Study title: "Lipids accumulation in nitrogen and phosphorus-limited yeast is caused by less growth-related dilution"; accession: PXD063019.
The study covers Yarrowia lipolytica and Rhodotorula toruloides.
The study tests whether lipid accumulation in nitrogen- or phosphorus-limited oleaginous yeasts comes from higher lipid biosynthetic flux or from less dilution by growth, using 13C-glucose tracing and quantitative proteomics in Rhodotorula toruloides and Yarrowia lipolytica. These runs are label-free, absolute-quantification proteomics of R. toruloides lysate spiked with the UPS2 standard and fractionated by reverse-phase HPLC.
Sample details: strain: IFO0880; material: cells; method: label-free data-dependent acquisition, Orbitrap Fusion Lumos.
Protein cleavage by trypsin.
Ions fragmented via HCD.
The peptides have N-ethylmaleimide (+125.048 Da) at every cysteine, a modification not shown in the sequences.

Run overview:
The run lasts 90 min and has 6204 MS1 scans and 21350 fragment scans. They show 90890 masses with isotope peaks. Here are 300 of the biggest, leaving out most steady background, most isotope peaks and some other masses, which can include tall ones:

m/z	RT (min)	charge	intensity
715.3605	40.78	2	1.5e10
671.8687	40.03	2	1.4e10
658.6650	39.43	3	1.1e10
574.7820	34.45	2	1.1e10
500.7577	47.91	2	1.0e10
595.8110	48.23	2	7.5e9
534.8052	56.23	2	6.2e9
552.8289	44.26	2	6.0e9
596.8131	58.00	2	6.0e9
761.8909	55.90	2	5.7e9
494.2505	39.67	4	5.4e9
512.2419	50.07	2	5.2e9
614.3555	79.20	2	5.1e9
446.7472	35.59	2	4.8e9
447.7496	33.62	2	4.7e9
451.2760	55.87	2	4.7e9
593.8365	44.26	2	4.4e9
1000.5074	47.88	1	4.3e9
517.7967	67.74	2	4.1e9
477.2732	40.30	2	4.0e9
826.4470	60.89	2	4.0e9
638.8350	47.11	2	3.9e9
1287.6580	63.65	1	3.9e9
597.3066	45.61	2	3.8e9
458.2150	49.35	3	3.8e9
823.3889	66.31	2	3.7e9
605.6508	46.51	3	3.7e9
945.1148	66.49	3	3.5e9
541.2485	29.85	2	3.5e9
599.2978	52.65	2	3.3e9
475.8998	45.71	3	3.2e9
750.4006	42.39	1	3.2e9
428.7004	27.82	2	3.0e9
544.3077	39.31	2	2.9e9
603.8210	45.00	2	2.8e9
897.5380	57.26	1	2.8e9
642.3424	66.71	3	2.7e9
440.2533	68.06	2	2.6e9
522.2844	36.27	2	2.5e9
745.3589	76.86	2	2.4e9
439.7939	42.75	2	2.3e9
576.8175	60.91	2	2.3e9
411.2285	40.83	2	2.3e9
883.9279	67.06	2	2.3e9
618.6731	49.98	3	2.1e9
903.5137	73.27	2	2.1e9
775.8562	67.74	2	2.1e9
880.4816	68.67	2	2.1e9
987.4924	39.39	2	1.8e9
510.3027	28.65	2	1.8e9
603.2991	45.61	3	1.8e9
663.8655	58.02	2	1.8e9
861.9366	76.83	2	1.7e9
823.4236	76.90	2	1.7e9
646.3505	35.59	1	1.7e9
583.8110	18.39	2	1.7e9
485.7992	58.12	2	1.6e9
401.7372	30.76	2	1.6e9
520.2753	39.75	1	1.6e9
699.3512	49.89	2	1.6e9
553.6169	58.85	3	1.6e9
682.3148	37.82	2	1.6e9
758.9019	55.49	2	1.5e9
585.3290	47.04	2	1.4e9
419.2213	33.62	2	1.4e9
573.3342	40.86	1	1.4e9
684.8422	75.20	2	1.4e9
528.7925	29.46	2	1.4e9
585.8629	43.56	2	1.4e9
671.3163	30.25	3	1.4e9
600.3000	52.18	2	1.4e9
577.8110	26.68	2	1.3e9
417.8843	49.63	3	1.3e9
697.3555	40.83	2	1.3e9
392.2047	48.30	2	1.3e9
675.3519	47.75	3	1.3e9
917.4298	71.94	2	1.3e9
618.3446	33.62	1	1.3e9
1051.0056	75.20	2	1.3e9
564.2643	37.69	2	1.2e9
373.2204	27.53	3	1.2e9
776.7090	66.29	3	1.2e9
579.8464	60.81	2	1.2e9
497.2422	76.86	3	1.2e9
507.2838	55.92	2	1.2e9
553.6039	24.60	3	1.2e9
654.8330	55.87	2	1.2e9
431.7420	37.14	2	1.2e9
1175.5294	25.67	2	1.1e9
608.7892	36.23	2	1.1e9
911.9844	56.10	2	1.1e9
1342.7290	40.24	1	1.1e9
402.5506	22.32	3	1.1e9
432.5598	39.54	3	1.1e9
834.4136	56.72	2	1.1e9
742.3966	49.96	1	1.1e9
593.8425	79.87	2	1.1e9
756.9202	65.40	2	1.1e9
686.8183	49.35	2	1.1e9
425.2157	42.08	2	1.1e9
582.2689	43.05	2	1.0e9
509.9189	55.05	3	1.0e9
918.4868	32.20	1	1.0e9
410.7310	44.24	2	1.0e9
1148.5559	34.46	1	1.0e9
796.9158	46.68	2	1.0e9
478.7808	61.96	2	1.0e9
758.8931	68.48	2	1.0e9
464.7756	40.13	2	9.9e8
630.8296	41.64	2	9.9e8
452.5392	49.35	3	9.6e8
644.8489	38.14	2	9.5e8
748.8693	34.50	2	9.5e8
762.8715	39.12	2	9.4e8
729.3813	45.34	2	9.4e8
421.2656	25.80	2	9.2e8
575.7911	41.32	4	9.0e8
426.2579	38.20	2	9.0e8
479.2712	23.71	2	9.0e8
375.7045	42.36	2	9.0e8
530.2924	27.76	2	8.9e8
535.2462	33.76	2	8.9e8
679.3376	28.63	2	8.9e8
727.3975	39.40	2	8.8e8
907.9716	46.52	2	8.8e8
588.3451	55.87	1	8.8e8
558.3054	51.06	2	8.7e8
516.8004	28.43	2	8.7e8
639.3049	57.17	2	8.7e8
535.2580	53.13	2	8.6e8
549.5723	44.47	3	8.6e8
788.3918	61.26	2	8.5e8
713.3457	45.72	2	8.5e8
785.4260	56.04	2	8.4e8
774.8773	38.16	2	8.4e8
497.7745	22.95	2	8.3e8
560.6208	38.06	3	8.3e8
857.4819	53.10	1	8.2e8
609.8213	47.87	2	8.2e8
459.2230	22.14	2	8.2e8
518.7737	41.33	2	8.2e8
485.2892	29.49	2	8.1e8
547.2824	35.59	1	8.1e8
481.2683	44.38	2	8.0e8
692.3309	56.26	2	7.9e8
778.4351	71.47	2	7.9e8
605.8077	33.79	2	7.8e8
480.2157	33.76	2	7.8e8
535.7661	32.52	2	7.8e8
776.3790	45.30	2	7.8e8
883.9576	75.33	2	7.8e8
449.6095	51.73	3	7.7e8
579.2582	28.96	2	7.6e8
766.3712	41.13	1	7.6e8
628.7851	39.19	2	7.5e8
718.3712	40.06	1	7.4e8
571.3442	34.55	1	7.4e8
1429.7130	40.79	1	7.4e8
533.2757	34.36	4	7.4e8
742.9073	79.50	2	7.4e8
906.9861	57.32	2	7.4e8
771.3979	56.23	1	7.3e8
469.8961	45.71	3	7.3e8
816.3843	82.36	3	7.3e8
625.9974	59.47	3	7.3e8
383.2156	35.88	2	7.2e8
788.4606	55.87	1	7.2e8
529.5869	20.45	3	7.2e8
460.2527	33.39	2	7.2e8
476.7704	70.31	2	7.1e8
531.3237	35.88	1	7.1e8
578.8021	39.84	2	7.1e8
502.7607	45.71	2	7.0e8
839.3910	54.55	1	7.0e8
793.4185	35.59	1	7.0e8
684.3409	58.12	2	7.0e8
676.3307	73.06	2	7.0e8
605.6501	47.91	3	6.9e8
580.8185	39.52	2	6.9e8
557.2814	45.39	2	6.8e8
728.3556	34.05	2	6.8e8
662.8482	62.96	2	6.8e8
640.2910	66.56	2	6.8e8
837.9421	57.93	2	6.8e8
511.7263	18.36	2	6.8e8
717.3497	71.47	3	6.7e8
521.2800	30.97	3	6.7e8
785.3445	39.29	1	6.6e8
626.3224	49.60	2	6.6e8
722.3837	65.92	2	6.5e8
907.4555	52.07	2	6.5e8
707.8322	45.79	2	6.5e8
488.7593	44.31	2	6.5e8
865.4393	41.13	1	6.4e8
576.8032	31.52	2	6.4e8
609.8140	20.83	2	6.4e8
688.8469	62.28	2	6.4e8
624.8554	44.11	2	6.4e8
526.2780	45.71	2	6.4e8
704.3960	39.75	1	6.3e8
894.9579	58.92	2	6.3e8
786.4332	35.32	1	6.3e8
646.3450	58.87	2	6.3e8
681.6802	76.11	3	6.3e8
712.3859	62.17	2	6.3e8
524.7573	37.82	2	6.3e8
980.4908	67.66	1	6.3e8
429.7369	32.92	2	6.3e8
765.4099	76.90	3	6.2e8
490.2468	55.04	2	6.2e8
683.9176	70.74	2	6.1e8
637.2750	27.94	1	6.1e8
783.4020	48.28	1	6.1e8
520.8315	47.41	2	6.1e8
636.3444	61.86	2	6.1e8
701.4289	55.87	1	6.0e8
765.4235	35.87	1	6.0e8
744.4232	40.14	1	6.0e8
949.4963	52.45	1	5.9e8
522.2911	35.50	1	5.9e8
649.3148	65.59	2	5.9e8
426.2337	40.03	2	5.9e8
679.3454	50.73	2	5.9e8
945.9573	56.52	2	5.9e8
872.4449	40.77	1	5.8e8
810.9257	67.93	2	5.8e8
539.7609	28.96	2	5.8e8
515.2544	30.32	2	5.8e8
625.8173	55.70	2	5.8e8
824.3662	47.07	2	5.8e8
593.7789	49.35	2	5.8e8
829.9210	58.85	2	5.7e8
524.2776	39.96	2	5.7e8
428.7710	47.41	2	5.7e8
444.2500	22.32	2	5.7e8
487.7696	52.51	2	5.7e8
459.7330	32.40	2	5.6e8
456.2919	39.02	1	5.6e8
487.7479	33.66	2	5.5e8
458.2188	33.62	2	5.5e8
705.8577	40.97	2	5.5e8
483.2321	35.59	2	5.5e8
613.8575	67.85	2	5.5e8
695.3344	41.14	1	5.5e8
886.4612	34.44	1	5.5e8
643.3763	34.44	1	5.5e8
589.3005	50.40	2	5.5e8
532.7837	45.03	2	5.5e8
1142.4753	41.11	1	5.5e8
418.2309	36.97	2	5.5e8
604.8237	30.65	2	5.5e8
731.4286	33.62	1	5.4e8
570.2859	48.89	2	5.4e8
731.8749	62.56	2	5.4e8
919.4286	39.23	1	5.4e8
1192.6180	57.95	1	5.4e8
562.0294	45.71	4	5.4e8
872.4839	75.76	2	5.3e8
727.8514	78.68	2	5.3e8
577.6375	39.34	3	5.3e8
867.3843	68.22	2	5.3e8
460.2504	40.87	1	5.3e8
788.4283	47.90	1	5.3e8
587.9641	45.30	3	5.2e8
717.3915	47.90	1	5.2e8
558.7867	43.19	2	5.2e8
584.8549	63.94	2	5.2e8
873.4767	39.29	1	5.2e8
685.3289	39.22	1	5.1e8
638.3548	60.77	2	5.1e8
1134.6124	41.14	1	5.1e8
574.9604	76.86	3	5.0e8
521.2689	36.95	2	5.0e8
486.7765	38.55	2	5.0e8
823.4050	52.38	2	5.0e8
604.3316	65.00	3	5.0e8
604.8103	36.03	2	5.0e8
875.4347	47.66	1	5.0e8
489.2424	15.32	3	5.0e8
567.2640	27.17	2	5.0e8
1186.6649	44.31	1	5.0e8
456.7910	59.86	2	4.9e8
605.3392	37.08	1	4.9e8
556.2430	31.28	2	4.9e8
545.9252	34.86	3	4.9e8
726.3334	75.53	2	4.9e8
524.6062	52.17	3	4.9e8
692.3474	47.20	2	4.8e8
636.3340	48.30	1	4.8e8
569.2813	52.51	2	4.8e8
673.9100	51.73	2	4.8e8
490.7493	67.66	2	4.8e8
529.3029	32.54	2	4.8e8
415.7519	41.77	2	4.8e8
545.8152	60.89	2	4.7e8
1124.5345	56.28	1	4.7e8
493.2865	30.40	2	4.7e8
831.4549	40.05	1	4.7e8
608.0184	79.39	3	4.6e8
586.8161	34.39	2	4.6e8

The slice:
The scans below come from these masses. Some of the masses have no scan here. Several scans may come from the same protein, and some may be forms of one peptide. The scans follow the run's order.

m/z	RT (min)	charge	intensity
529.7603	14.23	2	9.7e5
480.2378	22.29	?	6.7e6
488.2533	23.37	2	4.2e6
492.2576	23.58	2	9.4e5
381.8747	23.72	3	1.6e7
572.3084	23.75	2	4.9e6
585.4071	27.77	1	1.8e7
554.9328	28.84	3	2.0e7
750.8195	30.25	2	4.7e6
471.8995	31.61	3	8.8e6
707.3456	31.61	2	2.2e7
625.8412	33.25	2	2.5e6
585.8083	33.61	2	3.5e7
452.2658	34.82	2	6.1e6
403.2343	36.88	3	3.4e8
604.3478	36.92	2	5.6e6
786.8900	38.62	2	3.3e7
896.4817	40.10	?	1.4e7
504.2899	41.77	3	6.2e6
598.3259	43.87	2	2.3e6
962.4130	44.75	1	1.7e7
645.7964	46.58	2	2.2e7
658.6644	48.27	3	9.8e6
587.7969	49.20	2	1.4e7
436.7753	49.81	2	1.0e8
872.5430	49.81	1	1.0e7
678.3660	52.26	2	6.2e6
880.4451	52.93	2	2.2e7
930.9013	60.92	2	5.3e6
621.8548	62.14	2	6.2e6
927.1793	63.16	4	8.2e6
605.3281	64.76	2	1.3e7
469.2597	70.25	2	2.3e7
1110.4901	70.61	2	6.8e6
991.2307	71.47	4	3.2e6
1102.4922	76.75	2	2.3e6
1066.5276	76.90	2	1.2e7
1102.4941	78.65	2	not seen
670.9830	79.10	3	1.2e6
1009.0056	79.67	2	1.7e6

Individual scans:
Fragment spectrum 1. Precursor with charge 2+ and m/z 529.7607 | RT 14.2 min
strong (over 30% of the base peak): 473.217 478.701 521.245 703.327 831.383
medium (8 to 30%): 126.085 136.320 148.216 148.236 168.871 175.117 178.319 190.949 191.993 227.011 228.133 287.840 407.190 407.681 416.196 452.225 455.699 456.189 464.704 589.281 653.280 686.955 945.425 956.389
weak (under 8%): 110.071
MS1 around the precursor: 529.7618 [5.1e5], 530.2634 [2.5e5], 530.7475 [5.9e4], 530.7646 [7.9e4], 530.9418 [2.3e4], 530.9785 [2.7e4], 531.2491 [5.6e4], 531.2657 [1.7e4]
Fragment matches: nothing assigned
Candidates: no reliable match

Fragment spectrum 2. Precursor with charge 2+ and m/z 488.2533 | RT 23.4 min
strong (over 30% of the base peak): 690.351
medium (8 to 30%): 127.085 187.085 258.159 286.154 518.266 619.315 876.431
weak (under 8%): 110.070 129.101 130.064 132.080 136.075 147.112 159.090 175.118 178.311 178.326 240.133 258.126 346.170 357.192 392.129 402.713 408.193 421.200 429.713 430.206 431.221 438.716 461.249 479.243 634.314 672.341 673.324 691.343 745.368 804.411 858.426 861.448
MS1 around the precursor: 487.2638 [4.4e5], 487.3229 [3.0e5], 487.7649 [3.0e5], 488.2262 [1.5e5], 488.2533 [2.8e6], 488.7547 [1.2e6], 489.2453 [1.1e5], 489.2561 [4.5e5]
Fragment matches:
159.090,immonium W
175.118,y1
258.159,a2
286.154,b2
357.192,b3
429.713,y8-H2O^2+
430.206,y8-NH3^2+
438.716,y8^2+
461.249,y4
479.243,prec-H2O^2+
518.266,y5
619.315,y6
672.341,y7-H2O
673.324,y7-NH3
690.351,y7
858.426,y8-H2O
876.431,y8
Candidates: {"VWATGNTAR": "confident"}
Protein: NADH:ubiquinone reductase (non-electrogenic) (RHTO0S_03e08020g, A0A061AL67)

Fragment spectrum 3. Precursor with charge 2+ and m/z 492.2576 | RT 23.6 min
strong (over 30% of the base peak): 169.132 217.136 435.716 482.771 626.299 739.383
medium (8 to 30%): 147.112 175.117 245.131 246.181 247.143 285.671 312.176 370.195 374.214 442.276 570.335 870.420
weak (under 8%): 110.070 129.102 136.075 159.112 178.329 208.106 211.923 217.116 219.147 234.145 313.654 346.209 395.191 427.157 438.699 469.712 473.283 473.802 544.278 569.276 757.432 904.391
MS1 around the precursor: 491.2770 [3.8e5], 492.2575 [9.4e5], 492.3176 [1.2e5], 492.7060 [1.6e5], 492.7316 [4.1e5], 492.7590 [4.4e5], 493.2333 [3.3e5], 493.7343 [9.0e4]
Fragment matches:
110.070,immonium H
175.117,y1
217.136,a2
245.131,b2
312.176,y2
313.654,y5^2+
370.195,y6^2+
435.716,y7^2+
569.276,y4
626.299,y5
739.383,y6
870.420,y7
Candidates: {"IMLGQEHR": "probable"}
Protein: Proteophosphoglycan ppg4 (AAT19DRAFT_14989, A0A2T0A9N4)

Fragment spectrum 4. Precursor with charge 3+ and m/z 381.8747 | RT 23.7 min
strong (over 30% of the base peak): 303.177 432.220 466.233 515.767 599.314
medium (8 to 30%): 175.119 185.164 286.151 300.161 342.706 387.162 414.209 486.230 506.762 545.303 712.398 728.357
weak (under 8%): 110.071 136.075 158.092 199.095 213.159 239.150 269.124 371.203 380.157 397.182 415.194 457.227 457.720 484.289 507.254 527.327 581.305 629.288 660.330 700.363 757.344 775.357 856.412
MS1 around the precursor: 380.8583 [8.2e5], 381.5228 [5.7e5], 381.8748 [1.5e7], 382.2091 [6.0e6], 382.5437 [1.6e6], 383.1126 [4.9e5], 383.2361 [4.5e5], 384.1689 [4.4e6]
Fragment matches:
158.092,y1-NH3
175.119,y1
185.164,a2
213.159,b2
286.151,y2-NH3
300.161,b5^2+
303.177,y2
371.203,VRD internal
387.162,RDD internal
414.209,y3-H2O
415.194,y3-NH3
432.220,y3
457.227,y7-H2O^2+
457.720,y7-NH3^2+
466.233,y7^2+
484.289,b4
486.230,VRDD internal
506.762,y8-H2O^2+
507.254,y8-NH3^2+
515.767,y8^2+
545.303,y4
581.305,b5-H2O
599.314,b5
660.330,y5
712.398,b6
757.344,y6-H2O
775.357,y6
Candidates: {"LVRDDLEQR": "confident"}
Protein: Pol II transcription elongation factor (AAT19DRAFT_14716, A0A2T0A8N5)

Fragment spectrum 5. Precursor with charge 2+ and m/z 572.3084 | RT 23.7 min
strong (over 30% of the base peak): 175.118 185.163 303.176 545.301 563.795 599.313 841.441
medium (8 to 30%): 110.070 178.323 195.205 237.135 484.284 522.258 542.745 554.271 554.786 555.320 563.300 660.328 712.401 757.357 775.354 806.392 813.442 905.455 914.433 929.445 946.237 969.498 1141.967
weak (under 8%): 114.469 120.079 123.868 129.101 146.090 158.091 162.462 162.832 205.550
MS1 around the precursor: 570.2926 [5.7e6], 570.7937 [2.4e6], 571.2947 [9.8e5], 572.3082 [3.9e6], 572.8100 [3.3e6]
Same neutral mass as scan 4, in a different charge state and at about the same time. The peaks in common include scan 4's b4, b5, b6, y1, y2, y4, y5 and y6.
Fragment matches:
158.091,y1-NH3
175.118,y1
185.163,a2
303.176,y2
484.284,b4
545.301,y4
563.300,prec-H2O^2+
563.795,prec-NH3^2+
599.313,b5
660.328,y5
712.401,b6
775.354,y6
813.442,a7
841.441,b7
914.433,y7-NH3
969.498,b8
Candidates: {"LVRDDLEQR": "confident"}
Protein: Pol II transcription elongation factor (AAT19DRAFT_14716, A0A2T0A8N5)

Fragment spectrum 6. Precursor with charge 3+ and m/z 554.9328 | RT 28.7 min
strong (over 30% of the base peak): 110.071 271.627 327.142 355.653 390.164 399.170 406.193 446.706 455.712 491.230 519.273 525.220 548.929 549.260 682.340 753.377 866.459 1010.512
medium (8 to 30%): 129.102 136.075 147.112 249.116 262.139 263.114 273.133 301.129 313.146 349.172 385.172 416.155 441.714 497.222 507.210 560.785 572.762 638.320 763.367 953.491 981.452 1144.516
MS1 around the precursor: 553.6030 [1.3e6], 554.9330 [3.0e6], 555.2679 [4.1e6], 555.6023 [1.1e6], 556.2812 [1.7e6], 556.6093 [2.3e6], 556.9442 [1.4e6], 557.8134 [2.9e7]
Fragment matches:
110.071,immonium H
129.102,y1-H2O
136.075,immonium Y
147.112,y1
262.139,y2
263.114,b4^2+
273.133,a2
301.129,b2
327.142,b5^2+
349.172,y3
355.653,b6^2+
390.164,b7-H2O^2+
399.170,b7^2+
406.193,y4
446.706,b8-H2O^2+
455.712,b8^2+
491.230,b9^2+
497.222,a4
507.210,b4-H2O
519.273,y5
525.220,b4
548.929,prec-H2O^3+
549.260,prec-NH3^3+
560.785,y11-H2O^2+
572.762,b10^2+
638.320,y12^2+
682.340,y6
753.377,y7
763.367,y14^2+
866.459,y8
953.491,y9
981.452,b9
1010.512,y10
1144.516,b10
Candidates: {"HYSHQGSLAYIGSDK": "confident"}
Protein: NADH:ubiquinone reductase (non-electrogenic) (RHTO0S_03e08020g, A0A061AL67)

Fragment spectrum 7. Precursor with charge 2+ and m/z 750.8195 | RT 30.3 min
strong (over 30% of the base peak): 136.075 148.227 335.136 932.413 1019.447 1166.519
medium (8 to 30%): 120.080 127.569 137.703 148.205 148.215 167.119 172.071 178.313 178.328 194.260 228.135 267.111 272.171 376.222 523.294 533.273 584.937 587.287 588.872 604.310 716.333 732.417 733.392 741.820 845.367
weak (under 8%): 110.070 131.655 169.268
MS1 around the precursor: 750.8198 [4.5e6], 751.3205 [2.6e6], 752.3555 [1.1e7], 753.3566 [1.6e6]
Fragment matches:
120.080,immonium F
136.075,immonium Y
172.071,b2
272.171,y2
335.136,b3
716.333,y6
741.820,prec-H2O^2+
845.367,y7
932.413,y8
1019.447,y9
1166.519,y10
Candidates: {"NGYFSSEDQNSPR": "confident"}
Protein: RHTO0S08e08856g1_1 (RHTO0S_08e08856g, A0A061B218)

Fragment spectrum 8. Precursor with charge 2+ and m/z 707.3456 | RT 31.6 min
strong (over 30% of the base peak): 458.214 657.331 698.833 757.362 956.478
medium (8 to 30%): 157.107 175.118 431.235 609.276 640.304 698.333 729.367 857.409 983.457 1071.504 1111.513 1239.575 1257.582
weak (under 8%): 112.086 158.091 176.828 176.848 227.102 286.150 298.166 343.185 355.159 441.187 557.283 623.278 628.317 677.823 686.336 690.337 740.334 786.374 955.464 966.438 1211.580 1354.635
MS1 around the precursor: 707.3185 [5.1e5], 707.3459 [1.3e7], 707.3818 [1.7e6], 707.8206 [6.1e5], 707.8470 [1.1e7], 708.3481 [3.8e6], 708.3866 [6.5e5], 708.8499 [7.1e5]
Fragment matches:
112.086,immonium R-NH3
157.107,y1-H2O
158.091,y1-NH3
175.118,y1
227.102,EP internal
286.150,y2-NH3
343.185,b2
355.159,PEQ internal
431.235,y3
441.187,b3-NH3
458.214,b3
557.283,b4
628.317,b5
640.304,y5-NH3
657.331,y5
698.833,prec-NH3^2+
729.367,a6
740.334,b6-NH3
757.362,b6
786.374,y6
857.409,y7
955.464,a8
956.478,y8
966.438,b8-NH3
983.457,b8
1071.504,y9
1111.513,b9
1211.580,a10
1239.575,b10
1257.582,y10
Candidates: {"RWDVAEPEQQR": "confident"}
Protein: Small nuclear ribonucleo protein (AAT19DRAFT_14103, A0A2T0AAP7)

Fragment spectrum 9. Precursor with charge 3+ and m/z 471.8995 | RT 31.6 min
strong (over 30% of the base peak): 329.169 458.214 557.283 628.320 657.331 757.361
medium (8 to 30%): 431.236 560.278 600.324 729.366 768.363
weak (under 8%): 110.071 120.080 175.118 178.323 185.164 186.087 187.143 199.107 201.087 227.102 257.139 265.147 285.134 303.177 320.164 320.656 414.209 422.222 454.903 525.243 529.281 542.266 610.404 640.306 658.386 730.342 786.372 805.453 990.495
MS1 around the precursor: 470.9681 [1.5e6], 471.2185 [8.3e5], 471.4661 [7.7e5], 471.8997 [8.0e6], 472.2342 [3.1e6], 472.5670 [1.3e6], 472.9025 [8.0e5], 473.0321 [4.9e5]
The same neutral mass as scan 8, at another charge and at about the same time. Shared peaks include scan 8's b3, b4, b5, b6, y1, y3, y5 and y6.
Fragment matches:
175.118,y1
199.107,EP-CO internal
201.087,AE internal
227.102,EP internal
303.177,y2
320.164,y5-H2O^2+
320.656,y5-NH3^2+
329.169,y5^2+
414.209,y3-NH3
431.236,y3
458.214,b3
542.266,y4-H2O
557.283,b4
560.278,y4
600.324,a5
628.320,b5
640.306,y5-NH3
657.331,y5
729.366,a6
757.361,b6
768.363,y6-H2O
786.372,y6
Candidates: {"RWDVAEPEQQR": "confident"}
Protein: Small nuclear ribonucleo protein (AAT19DRAFT_14103, A0A2T0AAP7)

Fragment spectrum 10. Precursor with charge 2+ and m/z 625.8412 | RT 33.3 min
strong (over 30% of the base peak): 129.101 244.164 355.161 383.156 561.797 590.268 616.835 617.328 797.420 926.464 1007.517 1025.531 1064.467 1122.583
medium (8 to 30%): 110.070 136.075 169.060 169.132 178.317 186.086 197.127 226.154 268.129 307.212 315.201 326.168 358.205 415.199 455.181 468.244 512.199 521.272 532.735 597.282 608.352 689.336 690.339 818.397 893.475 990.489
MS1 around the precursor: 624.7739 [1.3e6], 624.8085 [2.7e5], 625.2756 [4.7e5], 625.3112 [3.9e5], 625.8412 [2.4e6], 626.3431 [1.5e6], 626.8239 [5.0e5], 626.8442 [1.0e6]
Fragment matches:
129.101,y1-H2O
136.075,immonium Y
169.132,PV-CO internal
197.127,PV internal
226.154,b2
244.164,y2
307.212,b3-H2O
326.168,PVE internal
358.205,y3
521.272,y4
561.797,y9^2+
616.835,prec-H2O^2+
617.328,b5
797.420,y6
893.475,b7
926.464,y7
990.489,b8-NH3
1007.517,b8
1025.531,y8
1122.583,y9
Candidates: {"KPVEYIYNPK": "confident"}
Protein: Galactose oxidase (FGENESH: predicted gene_13.137, A0A0K3CT90)

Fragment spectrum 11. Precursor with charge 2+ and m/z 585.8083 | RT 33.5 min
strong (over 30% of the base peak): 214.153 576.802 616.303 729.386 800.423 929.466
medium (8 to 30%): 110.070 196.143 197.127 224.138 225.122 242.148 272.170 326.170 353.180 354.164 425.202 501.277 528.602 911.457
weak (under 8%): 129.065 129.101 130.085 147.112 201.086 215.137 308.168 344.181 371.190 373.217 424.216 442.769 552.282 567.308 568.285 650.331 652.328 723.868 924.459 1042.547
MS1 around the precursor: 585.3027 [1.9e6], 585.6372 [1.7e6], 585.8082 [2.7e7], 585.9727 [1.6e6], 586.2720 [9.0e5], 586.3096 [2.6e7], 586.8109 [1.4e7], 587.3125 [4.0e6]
Fragment matches:
201.086,EA internal
214.153,a2
224.138,b2-H2O
225.122,b2-NH3
242.148,b2
272.170,y2
353.180,b3-H2O
354.164,b3-NH3
371.190,b3
373.217,y3
424.216,b4-H2O
425.202,b4-NH3
501.277,y4
576.802,prec-H2O^2+
616.303,y5
652.328,b6-H2O
729.386,y6
800.423,y7
911.457,y8-H2O
929.466,y8
1042.547,y9
Candidates: {"QIEAIDQTPR": "confident"}
Protein: Small nuclear ribonucleo protein (AAT19DRAFT_14103, A0A2T0AAP7)

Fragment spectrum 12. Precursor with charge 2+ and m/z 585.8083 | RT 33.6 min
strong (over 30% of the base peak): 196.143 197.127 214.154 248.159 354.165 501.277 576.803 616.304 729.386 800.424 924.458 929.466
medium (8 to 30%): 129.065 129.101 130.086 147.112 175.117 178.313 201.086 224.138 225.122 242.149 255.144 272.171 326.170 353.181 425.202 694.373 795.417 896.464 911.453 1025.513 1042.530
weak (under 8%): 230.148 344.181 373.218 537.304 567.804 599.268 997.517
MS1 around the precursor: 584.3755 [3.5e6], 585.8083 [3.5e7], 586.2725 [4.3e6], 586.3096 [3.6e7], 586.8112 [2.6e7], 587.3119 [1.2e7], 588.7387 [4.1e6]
The same precursor as scan 11 and at about the same time. Shared peaks include scan 11's b2, y2, y3, y4, y5, y6, y7 and y8.
Fragment matches:
175.117,y1
201.086,EA internal
214.154,a2
224.138,b2-H2O
225.122,b2-NH3
242.149,b2
255.144,y2-NH3
272.171,y2
353.181,b3-H2O
354.165,b3-NH3
373.218,y3
425.202,b4-NH3
501.277,y4
537.304,b5-H2O
576.803,prec-H2O^2+
616.304,y5
729.386,y6
800.424,y7
911.453,y8-H2O
929.466,y8
Candidates: {"QIEAIDQTPR": "confident"}
Protein: Small nuclear ribonucleo protein (AAT19DRAFT_14103, A0A2T0AAP7)

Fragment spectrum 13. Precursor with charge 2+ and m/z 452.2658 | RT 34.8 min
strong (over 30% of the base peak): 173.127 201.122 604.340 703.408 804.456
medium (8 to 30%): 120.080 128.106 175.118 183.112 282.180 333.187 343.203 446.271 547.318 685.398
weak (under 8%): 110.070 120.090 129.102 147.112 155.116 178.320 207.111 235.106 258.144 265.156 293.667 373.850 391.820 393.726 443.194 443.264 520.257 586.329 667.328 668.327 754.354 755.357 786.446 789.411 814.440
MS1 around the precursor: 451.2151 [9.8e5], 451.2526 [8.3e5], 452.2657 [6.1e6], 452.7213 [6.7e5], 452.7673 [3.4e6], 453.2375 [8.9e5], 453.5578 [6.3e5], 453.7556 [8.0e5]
Fragment matches:
173.127,a2
175.118,y1
183.112,b2-H2O
201.122,b2
258.144,TVG internal
265.156,y5-H2O^2+
282.180,b3-H2O
293.667,y6-H2O^2+
333.187,y3
343.203,y7-H2O^2+
393.726,y8-H2O^2+
443.264,prec-H2O^2+
446.271,y4
547.318,y5
586.329,y6-H2O
604.340,y6
685.398,y7-H2O
703.408,y7
786.446,y8-H2O
804.456,y8
Candidates: {"VTVGTLSAR": "confident"}
Protein: NADH:ubiquinone reductase (non-electrogenic) (RHTO0S_03e08020g, A0A061AL67)

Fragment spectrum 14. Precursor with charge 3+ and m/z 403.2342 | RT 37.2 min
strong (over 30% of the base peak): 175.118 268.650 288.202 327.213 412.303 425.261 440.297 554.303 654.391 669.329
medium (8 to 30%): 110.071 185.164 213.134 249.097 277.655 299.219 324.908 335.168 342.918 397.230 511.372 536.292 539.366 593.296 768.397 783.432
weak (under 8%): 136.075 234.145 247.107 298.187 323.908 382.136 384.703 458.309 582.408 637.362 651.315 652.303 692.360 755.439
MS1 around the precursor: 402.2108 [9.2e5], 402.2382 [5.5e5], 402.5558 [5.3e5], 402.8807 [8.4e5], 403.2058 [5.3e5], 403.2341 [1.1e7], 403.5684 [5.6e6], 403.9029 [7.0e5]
Fragment matches:
110.071,immonium H
175.118,y1
213.134,y3^2+
268.650,y4-H2O^2+
277.655,y4^2+
288.202,y2
299.219,a3
327.213,b3
335.168,y5^2+
382.136,DEH internal
384.703,y6^2+
397.230,prec-H2O^3+
412.303,a4
425.261,y3
440.297,b4
511.372,a5
536.292,y4-H2O
539.366,b5
554.303,y4
637.362,b6-NH3
651.315,y5-H2O
652.303,y5-NH3
654.391,b6
669.329,y5
755.439,a7
768.397,y6
783.432,b7
Candidates: {"RGLLVDEHLR": "confident"}
Protein: NADH:ubiquinone reductase (non-electrogenic) (RHTO0S_03e08020g, A0A061AL67)

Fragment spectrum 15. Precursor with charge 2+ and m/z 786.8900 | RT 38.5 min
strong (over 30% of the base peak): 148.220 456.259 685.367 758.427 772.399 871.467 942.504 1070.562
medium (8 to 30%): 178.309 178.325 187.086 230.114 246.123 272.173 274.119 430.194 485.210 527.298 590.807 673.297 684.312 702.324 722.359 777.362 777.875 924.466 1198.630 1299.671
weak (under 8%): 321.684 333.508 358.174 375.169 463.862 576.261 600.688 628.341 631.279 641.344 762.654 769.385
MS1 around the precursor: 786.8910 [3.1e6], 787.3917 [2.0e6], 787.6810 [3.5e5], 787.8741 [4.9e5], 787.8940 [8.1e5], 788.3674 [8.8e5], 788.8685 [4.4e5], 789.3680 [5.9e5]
Fragment matches:
230.114,TQ internal
246.123,a2
272.173,y2
274.119,b2
358.174,TQQ internal
375.169,b3
456.259,y4
527.298,y5
590.807,y12-H2O^2+
628.341,y6
684.312,b6-H2O
685.367,y7
702.324,b6
772.399,y8
871.467,y9
942.504,y10
1070.562,y11
1198.630,y12
1299.671,y13
Candidates: {"SWTQQAVSGTAPSPR": "confident"}
Protein: Galactose oxidase (FGENESH: predicted gene_13.137, A0A0K3CT90)

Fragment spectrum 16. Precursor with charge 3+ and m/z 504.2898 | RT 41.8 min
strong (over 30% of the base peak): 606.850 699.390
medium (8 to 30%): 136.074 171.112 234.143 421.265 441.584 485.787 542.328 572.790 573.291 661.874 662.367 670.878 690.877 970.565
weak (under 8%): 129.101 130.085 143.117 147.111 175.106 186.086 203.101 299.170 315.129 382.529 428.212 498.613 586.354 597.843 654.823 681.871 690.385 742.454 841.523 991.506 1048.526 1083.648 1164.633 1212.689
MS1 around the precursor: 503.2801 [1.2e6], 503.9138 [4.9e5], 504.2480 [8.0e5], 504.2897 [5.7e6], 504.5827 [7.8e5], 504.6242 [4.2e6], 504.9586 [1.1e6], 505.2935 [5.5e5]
Fragment matches:
129.101,y1-H2O
130.085,y1-NH3
143.117,a2
147.111,y1
171.112,b2
186.086,GQ internal
234.143,y2
299.170,b3
315.129,GQE internal
421.265,y8^2+
428.212,b4
485.787,y9^2+
498.613,prec-NH3^3+
542.328,y10^2+
586.354,y6
597.843,y11-H2O^2+
606.850,y11^2+
661.874,y12-H2O^2+
662.367,y12-NH3^2+
670.878,y12^2+
690.385,y13-H2O^2+
690.877,y13-NH3^2+
699.390,y13^2+
742.454,y7
841.523,y8
970.565,y9
1083.648,y10
1212.689,y11
Candidates: {"LGQEIEVRPGVVSK": "confident"}
Protein: Eukaryotic translation initiation factor 2 subunit gamma (FGENESH: predicted gene_11.65, A0A061B552)

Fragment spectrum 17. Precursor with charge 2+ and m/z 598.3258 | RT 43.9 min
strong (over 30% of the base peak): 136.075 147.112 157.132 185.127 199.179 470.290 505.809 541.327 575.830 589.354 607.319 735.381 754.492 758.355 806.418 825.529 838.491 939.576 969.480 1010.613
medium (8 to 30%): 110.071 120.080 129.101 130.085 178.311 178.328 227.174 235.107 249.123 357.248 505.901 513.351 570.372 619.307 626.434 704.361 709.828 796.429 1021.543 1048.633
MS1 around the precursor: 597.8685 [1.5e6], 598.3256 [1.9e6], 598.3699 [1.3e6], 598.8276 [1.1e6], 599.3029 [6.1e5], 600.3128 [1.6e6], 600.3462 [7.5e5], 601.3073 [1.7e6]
Fragment matches:
136.075,immonium Y
199.179,a2
227.174,b2
607.319,y5
735.381,y6
806.418,y7
969.480,y8
1021.543,b9
Candidates: {"LLYAQPYATR": "confident"}
Protein: Vacuolar protein sorting-associated protein 35 (RHTO0S_17e01596g, A0A061BEH6)

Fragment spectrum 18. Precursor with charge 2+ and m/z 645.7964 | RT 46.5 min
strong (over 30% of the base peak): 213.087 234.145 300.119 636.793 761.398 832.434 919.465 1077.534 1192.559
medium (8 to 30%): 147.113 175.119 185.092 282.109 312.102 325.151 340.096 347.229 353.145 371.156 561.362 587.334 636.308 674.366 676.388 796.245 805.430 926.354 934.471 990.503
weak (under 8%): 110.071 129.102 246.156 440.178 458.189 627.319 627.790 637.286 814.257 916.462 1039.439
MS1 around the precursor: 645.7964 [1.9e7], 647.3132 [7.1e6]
Fragment matches:
129.102,y1-H2O
147.113,y1
234.145,y2
340.096,b2-NH3
347.229,y3
561.362,y5
636.793,prec-H2O^2+
637.286,prec-NH3^2+
676.388,y6
805.430,y7
814.257,b6-NH3
916.462,y8-H2O
926.354,b7-H2O
934.471,y8
1039.439,b8-H2O
Candidates: {"QCEEDTLLSK": "confident"}
Protein: Small nuclear ribonucleo protein (AAT19DRAFT_14103, A0A2T0AAP7)

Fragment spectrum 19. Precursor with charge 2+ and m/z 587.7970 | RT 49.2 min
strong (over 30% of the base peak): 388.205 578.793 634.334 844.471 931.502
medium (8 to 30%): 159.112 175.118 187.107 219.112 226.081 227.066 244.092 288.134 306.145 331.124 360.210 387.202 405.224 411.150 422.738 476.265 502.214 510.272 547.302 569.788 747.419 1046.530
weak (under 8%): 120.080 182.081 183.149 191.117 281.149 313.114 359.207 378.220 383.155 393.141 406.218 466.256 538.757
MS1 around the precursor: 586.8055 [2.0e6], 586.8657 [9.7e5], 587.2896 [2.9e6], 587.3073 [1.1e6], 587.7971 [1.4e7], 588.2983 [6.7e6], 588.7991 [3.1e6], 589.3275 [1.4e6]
Fragment matches:
175.118,y1
226.081,b2-H2O
227.066,b2-NH3
244.092,b2
313.114,b3-H2O
331.124,b3
388.205,y3-NH3
405.224,y3
411.150,b4-NH3
422.738,y8^2+
466.256,y9^2+
476.265,y4
547.302,y5
578.793,prec-H2O^2+
634.334,y6
747.419,y7
844.471,y8
931.502,y9
1046.530,y10
Candidates: {"QDSPLSAAMVR": "confident"}
Protein: Putative hydrolase (FGENESH: predicted gene_1.239, A0A0K3C6A4)

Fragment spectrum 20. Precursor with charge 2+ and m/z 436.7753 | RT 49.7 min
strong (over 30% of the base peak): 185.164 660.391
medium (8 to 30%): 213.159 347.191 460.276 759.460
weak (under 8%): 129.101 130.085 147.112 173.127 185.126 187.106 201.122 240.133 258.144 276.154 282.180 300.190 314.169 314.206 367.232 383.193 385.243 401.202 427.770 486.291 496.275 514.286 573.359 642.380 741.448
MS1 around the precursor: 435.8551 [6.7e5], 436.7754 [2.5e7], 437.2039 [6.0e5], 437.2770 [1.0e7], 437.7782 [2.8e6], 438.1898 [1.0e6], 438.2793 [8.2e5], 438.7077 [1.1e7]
Fragment matches:
129.101,y1-H2O
130.085,y1-NH3
147.112,y1
173.127,SL-CO internal
185.126,LA internal
185.164,a2
187.106,VS internal
201.122,SL internal
213.159,b2
258.144,y2-H2O
276.154,y2
282.180,b3-H2O
300.190,b3
314.169,LAE internal
314.206,SLL internal
347.191,y3
385.243,SLLA internal
427.770,prec-H2O^2+
460.276,y4
573.359,y5
642.380,y6-H2O
660.391,y6
741.448,y7-H2O
759.460,y7
Candidates: {"IVSLLAEK": "confident"}
Protein: Eukaryotic translation initiation factor 2 subunit gamma (FGENESH: predicted gene_11.65, A0A061B552)

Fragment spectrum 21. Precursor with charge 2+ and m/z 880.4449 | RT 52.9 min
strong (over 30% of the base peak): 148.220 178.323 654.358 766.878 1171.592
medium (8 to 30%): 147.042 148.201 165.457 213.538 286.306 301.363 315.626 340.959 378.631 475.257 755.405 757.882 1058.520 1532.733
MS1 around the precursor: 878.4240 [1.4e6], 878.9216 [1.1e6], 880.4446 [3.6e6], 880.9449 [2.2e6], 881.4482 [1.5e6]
Fragment matches:
475.257,PTYL internal
654.358,y6
755.405,y7
757.882,y14-H2O^2+
766.878,y14^2+
1058.520,y10
1171.592,y11
1532.733,y14
Candidates: {"GAVPTYLTSDTPPTPSR": "probable"}
Protein: BY PROTMAP: gi|342320871|gb|EGU12809.1| SCF E3 ubiquitin ligase complex F-box protein grrA [Rhodotorula glutinis ATCC 204091] (FGENESH: predicted gene_5.144, A0A0K3CCV1)

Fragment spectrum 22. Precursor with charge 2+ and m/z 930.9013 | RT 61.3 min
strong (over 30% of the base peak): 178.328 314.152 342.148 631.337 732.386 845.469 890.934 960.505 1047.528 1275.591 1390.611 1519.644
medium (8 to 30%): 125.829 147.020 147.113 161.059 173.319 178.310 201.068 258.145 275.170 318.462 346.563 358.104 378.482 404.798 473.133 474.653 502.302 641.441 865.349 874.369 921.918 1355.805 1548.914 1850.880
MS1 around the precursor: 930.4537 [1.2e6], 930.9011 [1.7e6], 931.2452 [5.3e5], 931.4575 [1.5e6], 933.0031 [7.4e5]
Fragment matches:
147.113,y1
258.145,y2-NH3
275.170,y2
314.152,a2
342.148,b2
358.104,CE internal
473.133,CED internal
502.302,y4
631.337,y5
732.386,y6
845.469,y7
865.349,y13-H2O^2+
874.369,y13^2+
960.505,y8
1047.528,y9
1275.591,y10
1390.611,y11
1519.644,y12
Candidates: {"LCEDCSDLTEQVQK": "confident"}
Protein: Pol II transcription elongation factor (AAT19DRAFT_14716, A0A2T0A8N5)

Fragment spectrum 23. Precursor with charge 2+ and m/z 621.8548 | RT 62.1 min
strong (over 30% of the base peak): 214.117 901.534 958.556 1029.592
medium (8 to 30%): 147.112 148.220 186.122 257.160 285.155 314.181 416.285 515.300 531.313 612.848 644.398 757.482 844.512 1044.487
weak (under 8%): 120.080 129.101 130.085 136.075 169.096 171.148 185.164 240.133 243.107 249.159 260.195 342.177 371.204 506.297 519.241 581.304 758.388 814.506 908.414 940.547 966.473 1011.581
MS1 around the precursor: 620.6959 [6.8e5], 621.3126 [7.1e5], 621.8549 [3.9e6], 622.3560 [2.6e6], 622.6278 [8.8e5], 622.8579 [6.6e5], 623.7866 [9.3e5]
Fragment matches:
129.101,y1-H2O
130.085,y1-NH3
147.112,y1
186.122,a3
214.117,b3
257.160,a4
260.195,y2
285.155,b4
314.181,a5
342.177,b5
416.285,y4
506.297,y11-H2O^2+
515.300,y11^2+
531.313,y5
581.304,b8-H2O
612.848,prec-H2O^2+
644.398,y6
757.482,y7
844.512,y8
901.534,y9
940.547,y10-H2O
958.556,y10
1011.581,y11-H2O
1029.592,y11
Candidates: {"GGVAGGSLLN[Deamidated]GVLK": "confident"}
Protein: Eukaryotic translation initiation factor 2 subunit gamma (FGENESH: predicted gene_11.65, A0A061B552)

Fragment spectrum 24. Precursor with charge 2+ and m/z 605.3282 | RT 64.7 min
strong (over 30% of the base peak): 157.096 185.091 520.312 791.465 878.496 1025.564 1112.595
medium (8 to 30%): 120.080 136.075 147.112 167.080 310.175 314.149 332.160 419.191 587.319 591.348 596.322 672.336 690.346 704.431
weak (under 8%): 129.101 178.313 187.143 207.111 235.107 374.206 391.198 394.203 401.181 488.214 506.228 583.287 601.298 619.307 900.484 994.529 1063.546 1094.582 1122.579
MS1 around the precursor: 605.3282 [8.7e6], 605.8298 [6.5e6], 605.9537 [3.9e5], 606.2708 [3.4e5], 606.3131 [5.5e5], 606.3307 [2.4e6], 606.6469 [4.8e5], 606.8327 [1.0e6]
Fragment matches:
120.080,immonium F
129.101,y1-H2O
136.075,immonium Y
147.112,y1
157.096,a2
167.080,b2-H2O
185.091,b2
207.111,SF-CO internal
235.107,SF internal
310.175,y2
314.149,b3-H2O
332.160,b3
374.206,PLY internal
391.198,a4
401.181,b4-H2O
419.191,b4
488.214,b5-H2O
506.228,b5
520.312,y4
591.348,y5
596.322,prec-H2O^2+
601.298,b6-H2O
619.307,b6
672.336,b7-H2O
690.346,b7
704.431,y6
791.465,y7
878.496,y8
900.484,b9
1025.564,y9
1063.546,b10
1094.582,y10-H2O
1112.595,y10
Candidates: {"PSFSSLAPLYK": "confident"}
Protein: BY PROTMAP: gi|342320871|gb|EGU12809.1| SCF E3 ubiquitin ligase complex F-box protein grrA [Rhodotorula glutinis ATCC 204091] (FGENESH: predicted gene_5.144, A0A0K3CCV1)

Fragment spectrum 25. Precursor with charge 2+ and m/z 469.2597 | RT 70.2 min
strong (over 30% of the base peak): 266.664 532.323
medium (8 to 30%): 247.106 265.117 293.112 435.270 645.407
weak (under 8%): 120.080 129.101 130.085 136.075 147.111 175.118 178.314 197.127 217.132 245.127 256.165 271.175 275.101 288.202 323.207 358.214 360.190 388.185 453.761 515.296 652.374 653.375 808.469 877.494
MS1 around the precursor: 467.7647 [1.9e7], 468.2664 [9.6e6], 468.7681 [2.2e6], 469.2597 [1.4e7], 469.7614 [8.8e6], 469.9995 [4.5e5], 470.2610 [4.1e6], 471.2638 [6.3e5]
Fragment matches:
120.080,immonium F
136.075,immonium Y
175.118,y1
217.132,PF-CO internal
245.127,PF internal
265.117,a2
266.664,y4^2+
271.175,y2-NH3
275.101,b2-H2O
288.202,y2
293.112,b2
323.207,y5^2+
358.214,LPF internal
388.185,b3-H2O
435.270,y3
515.296,y4-NH3
532.323,y4
645.407,y5
808.469,y6
Candidates: {"EYLPFLR": "confident"}
Protein: Pol II transcription elongation factor (AAT19DRAFT_14716, A0A2T0A8N5)

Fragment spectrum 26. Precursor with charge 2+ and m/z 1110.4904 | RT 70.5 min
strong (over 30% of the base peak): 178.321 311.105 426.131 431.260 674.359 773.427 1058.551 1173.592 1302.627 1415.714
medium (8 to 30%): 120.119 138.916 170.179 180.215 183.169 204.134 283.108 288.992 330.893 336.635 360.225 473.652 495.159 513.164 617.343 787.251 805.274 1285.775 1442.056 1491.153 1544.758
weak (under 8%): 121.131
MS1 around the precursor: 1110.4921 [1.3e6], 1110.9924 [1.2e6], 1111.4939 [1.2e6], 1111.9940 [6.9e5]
Fragment matches:
204.134,y2
283.108,a2
311.105,b2
360.225,y4
426.131,b3
431.260,y5
495.159,b4-H2O
513.164,b4
617.343,y6
674.359,y7
773.427,y8
787.251,b6-H2O
805.274,b6
1058.551,y11
1173.592,y12
1302.627,y13
1415.714,y14
1544.758,y15
Candidates: {"M[Oxidation]YDSYEIEDGEVVGWAGVGK": "confident"}
Protein: Thiazole biosynthetic enzyme (FGENESH: predicted gene_9.38, A0A0K3CNT2)

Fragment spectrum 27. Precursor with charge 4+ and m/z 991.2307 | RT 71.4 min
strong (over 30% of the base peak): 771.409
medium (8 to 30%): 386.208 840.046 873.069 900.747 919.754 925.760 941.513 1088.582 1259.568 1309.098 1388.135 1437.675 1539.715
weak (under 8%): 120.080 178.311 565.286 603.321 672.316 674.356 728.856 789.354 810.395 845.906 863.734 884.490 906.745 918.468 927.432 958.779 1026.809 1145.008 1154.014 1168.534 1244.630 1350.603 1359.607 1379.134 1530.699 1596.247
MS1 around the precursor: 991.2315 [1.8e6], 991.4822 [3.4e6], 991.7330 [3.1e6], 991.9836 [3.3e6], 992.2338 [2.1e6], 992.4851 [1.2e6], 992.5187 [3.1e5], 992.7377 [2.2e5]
Fragment matches:
120.080,immonium F
386.208,y8^2+
565.286,b11^2+
603.321,y6
674.356,y7
728.856,b14^2+
771.409,y8
810.395,b15^2+
840.046,b24^3+
845.906,b16^2+
873.069,b25^3+
884.490,y9
906.745,b26^3+
918.468,b9
925.760,b27^3+
927.432,b17^2+
941.513,y10
958.779,b28^3+
1026.809,b30^3+
1088.582,y11
1145.008,b22-H2O^2+
1154.014,b22^2+
1259.568,b24^2+
1309.098,b25^2+
1379.134,b27-H2O^2+
1388.135,b27^2+
1437.675,b28^2+
1530.699,b30-H2O^2+
1539.715,b30^2+
1596.247,b31^2+
Candidates: {"IPLGPTDHSPNPTEYAYGGHDSPNVTGVFGIPAGTAAQR": "probable"}
Protein: PPPDE domain-containing protein (FGENESH: predicted gene_2.463, A0A0K3C980)

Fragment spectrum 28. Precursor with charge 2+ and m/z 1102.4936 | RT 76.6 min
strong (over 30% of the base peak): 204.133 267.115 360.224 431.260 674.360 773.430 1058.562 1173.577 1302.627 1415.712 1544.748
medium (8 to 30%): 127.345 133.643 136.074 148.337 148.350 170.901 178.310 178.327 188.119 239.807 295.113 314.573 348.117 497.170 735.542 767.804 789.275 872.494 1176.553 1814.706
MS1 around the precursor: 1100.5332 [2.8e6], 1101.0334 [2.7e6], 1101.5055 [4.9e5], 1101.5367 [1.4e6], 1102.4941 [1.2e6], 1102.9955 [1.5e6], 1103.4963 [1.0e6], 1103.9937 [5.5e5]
Compared with scan 26, this peptide measures about 15.99 Da lighter. Shared peaks include that scan's y5, y7, y8, y11, y12, y13, y14 and y15. Moved by the same mass: scan 26's b2 to 295.113, b4 to 497.170, b6 to 789.275.
Fragment matches:
136.074,immonium Y
204.133,y2
267.115,a2
295.113,b2
360.224,y4
431.260,y5
497.170,b4
674.360,y7
773.430,y8
789.275,b6
872.494,y9
1058.562,y11
1173.577,y12
1302.627,y13
1415.712,y14
1544.748,y15
Candidates: {"MYDSYEIEDGEVVGWAGVGK": "confident"}
Protein: Thiazole biosynthetic enzyme (FGENESH: predicted gene_9.38, A0A0K3CNT2)

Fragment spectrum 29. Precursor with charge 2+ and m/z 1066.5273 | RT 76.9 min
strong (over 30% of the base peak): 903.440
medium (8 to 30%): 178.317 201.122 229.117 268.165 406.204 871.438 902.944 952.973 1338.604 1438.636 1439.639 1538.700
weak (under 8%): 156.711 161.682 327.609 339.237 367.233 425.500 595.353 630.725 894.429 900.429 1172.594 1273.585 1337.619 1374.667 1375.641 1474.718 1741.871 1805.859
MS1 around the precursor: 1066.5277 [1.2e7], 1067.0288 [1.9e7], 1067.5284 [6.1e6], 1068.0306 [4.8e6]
Fragment matches:
201.122,a2
229.117,b2
268.165,PGL internal
367.233,VPGL internal
406.204,y4
595.353,b6
894.429,y18-NH3^2+
902.944,y18^2+
1337.619,y13
1438.636,y14
Candidates: {"EVVPGLVTGGM[Oxidation]ELAELDGSSR": "probable"}
Protein: Thiazole biosynthetic enzyme (FGENESH: predicted gene_9.38, A0A0K3CNT2)

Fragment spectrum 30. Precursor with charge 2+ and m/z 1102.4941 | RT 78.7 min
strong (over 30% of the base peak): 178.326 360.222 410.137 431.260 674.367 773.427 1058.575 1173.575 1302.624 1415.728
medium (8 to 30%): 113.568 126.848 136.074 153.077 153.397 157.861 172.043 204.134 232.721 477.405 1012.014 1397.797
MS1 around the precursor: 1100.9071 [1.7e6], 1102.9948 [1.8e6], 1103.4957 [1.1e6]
The same precursor as scan 28, but 2 min later. The peaks in common include scan 28's y4, y5, y7, y8, y11, y12, y13 and y14.
Fragment matches:
136.074,immonium Y
204.134,y2
360.222,y4
410.137,b3
431.260,y5
674.367,y7
773.427,y8
1058.575,y11
1173.575,y12
1302.624,y13
1415.728,y14
Candidates: {"MYDSYEIEDGEVVGWAGVGK": "confident"}
Protein: Thiazole biosynthetic enzyme (FGENESH: predicted gene_9.38, A0A0K3CNT2)

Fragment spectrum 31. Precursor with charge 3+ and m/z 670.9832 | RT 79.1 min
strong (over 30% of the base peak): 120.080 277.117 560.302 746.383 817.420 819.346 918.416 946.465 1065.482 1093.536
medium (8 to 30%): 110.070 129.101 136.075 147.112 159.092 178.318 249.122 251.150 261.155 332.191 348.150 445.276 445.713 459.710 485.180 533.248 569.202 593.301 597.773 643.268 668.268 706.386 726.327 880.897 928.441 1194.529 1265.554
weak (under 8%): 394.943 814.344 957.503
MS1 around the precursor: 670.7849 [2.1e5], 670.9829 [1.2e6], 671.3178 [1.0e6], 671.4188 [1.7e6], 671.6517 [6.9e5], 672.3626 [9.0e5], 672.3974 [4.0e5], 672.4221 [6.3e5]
Fragment matches:
110.070,immonium H
120.080,immonium F
129.101,y1-H2O
147.112,y1
159.092,immonium W
249.122,FE-CO internal
251.150,b2
261.155,y2
277.117,FE internal
332.191,y3
445.276,y4
459.710,b8^2+
533.248,b9^2+
560.302,y5
569.202,PGCEG internal
597.773,b10^2+
668.268,PGCEGV internal
726.327,b12^2+
746.383,y6
817.420,y7
819.346,b7
880.897,y15^2+
918.416,b8
928.441,y8-H2O
946.465,y8
1065.482,b9
1093.536,y9
1194.529,b10
1265.554,b11
Candidates: {"LHPGCEGVFEAWDLANK": "confident"}
Protein: Ribosome 60S biogenesis N-terminal-domain containing protein (FGENESH: predicted gene_10.291, A0A0K3CKV2)

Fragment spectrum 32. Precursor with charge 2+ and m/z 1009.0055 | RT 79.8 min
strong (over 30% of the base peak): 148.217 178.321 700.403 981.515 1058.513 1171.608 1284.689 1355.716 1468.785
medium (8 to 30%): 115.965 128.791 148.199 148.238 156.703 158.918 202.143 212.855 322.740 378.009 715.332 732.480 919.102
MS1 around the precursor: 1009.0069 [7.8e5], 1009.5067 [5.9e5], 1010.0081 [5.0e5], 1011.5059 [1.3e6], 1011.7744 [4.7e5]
Fragment matches:
700.403,y7
715.332,b8-H2O
1058.513,y10
1171.608,y11
1284.689,y12
1355.716,y13
1468.785,y14
Candidates: {"GMTMGALAIINEDPTNGIAK": "probable"}
Protein: RHTO0S08e08856g1_1 (RHTO0S_08e08856g, A0A061B218)

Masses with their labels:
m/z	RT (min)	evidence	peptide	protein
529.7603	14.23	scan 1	not assigned	-
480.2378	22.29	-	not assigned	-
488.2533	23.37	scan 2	VWATGNTAR	NADH:ubiquinone reductase (non-electrogenic) (A0A061AL67)
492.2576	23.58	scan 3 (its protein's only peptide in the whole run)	IMLGQEHR	Proteophosphoglycan ppg4 (A0A2T0A9N4) (rests on one peptide)
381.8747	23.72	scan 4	LVRDDLEQR	Pol II transcription elongation factor (A0A2T0A8N5)
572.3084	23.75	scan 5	LVRDDLEQR	Pol II transcription elongation factor (A0A2T0A8N5)
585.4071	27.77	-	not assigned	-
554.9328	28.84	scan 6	HYSHQGSLAYIGSDK	NADH:ubiquinone reductase (non-electrogenic) (A0A061AL67)
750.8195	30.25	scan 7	NGYFSSEDQNSPR	RHTO0S08e08856g1_1 (A0A061B218)
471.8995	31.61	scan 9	RWDVAEPEQQR	Small nuclear ribonucleo protein (A0A2T0AAP7)
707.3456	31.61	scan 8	RWDVAEPEQQR	Small nuclear ribonucleo protein (A0A2T0AAP7)
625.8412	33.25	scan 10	KPVEYIYNPK	Galactose oxidase (A0A0K3CT90)
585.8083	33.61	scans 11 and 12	QIEAIDQTPR	Small nuclear ribonucleo protein (A0A2T0AAP7)
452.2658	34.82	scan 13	VTVGTLSAR	NADH:ubiquinone reductase (non-electrogenic) (A0A061AL67)
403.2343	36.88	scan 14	RGLLVDEHLR	NADH:ubiquinone reductase (non-electrogenic) (A0A061AL67)
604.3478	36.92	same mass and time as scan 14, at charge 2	RGLLVDEHLR	NADH:ubiquinone reductase (non-electrogenic) (A0A061AL67)
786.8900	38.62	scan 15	SWTQQAVSGTAPSPR	Galactose oxidase (A0A0K3CT90)
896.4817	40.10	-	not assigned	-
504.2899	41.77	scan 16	LGQEIEVRPGVVSK	Eukaryotic translation initiation factor 2 subunit gamma (A0A061B552)
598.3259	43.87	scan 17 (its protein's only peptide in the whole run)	LLYAQPYATR	Vacuolar protein sorting-associated protein 35 (A0A061BEH6) (rests on one peptide)
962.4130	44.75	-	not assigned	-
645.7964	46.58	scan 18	QCEEDTLLSK	Small nuclear ribonucleo protein (A0A2T0AAP7)
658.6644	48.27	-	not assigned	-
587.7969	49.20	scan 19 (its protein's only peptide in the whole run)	QDSPLSAAMVR	Putative hydrolase (A0A0K3C6A4) (rests on one peptide)
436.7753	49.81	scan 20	IVSLLAEK	Eukaryotic translation initiation factor 2 subunit gamma (A0A061B552)
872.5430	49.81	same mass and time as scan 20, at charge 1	IVSLLAEK	Eukaryotic translation initiation factor 2 subunit gamma (A0A061B552)
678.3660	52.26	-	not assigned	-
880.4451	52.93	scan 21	GAVPTYLTSDTPPTPSR	BY PROTMAP: gi|342320871|gb|EGU12809.1| SCF E3 ubiquitin ligase complex F-box protein grrA [Rhodotorula glutinis ATCC 204091] (A0A0K3CCV1)
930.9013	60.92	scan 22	LCEDCSDLTEQVQK	Pol II transcription elongation factor (A0A2T0A8N5)
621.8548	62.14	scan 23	GGVAGGSLLN[Deamidated]GVLK	Eukaryotic translation initiation factor 2 subunit gamma (A0A061B552)
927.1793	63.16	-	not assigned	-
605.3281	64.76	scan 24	PSFSSLAPLYK	BY PROTMAP: gi|342320871|gb|EGU12809.1| SCF E3 ubiquitin ligase complex F-box protein grrA [Rhodotorula glutinis ATCC 204091] (A0A0K3CCV1)
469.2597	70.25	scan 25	EYLPFLR	Pol II transcription elongation factor (A0A2T0A8N5)
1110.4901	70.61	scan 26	M[Oxidation]YDSYEIEDGEVVGWAGVGK	Thiazole biosynthetic enzyme (A0A0K3CNT2)
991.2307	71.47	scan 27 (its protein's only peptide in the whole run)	IPLGPTDHSPNPTEYAYGGHDSPNVTGVFGIPAGTAAQR	PPPDE domain-containing protein (A0A0K3C980) (rests on one peptide)
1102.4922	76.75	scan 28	MYDSYEIEDGEVVGWAGVGK	Thiazole biosynthetic enzyme (A0A0K3CNT2)
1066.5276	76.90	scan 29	EVVPGLVTGGM[Oxidation]ELAELDGSSR	Thiazole biosynthetic enzyme (A0A0K3CNT2)
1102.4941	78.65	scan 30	MYDSYEIEDGEVVGWAGVGK	Thiazole biosynthetic enzyme (A0A0K3CNT2)
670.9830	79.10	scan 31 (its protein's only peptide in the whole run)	LHPGCEGVFEAWDLANK	Ribosome 60S biogenesis N-terminal-domain containing protein (A0A0K3CKV2) (rests on one peptide)
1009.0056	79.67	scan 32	GMTMGALAIINEDPTNGIAK	RHTO0S08e08856g1_1 (A0A061B218)

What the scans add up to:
- Scans 2, 6, 13 and 14: 4 peptides of NADH:ubiquinone reductase (non-electrogenic) (RHTO0S_03e08020g, A0A061AL67). These scans cover residues 188-196, 412-420, 438-447 and 526-540 of its 597 residues.
- Scans 4, 5, 22 and 25: 3 peptides of Pol II transcription elongation factor (AAT19DRAFT_14716, A0A2T0A8N5). These scans cover residues 891-899, 980-986 and 1185-1198 of its 1414 residues.
- Scans 7 and 32: 2 peptides of RHTO0S08e08856g1_1 (RHTO0S_08e08856g, A0A061B218). These scans cover residues 358-377 and 586-598 of its 810 residues.
- Scans 8, 9, 11, 12 and 18: 3 peptides of Small nuclear ribonucleo protein (AAT19DRAFT_14103, A0A2T0AAP7). These scans cover residues 168-177, 180-190 and 875-884 of its 1217 residues.
- Scans 10 and 15: 2 peptides of Galactose oxidase (FGENESH: predicted gene_13.137, A0A0K3CT90). These scans cover residues 314-328 and 455-464 of its 840 residues.
- Scans 16, 20 and 23: 3 peptides of Eukaryotic translation initiation factor 2 subunit gamma (FGENESH: predicted gene_11.65, A0A061B552). These scans cover residues 310-337 and 352-359 of its 503 residues.
- Scans 21 and 24: 2 peptides of BY PROTMAP: gi|342320871|gb|EGU12809.1| SCF E3 ubiquitin ligase complex F-box protein grrA [Rhodotorula glutinis ATCC 204091] (FGENESH: predicted gene_5.144, A0A0K3CCV1). These scans cover residues 14-30 and 154-164 of its 959 residues.
- Scans 26, 28, 29 and 30: 2 peptides of Thiazole biosynthetic enzyme (FGENESH: predicted gene_9.38, A0A0K3CNT2). These scans cover residues 313-333 and 355-374 of its 383 residues.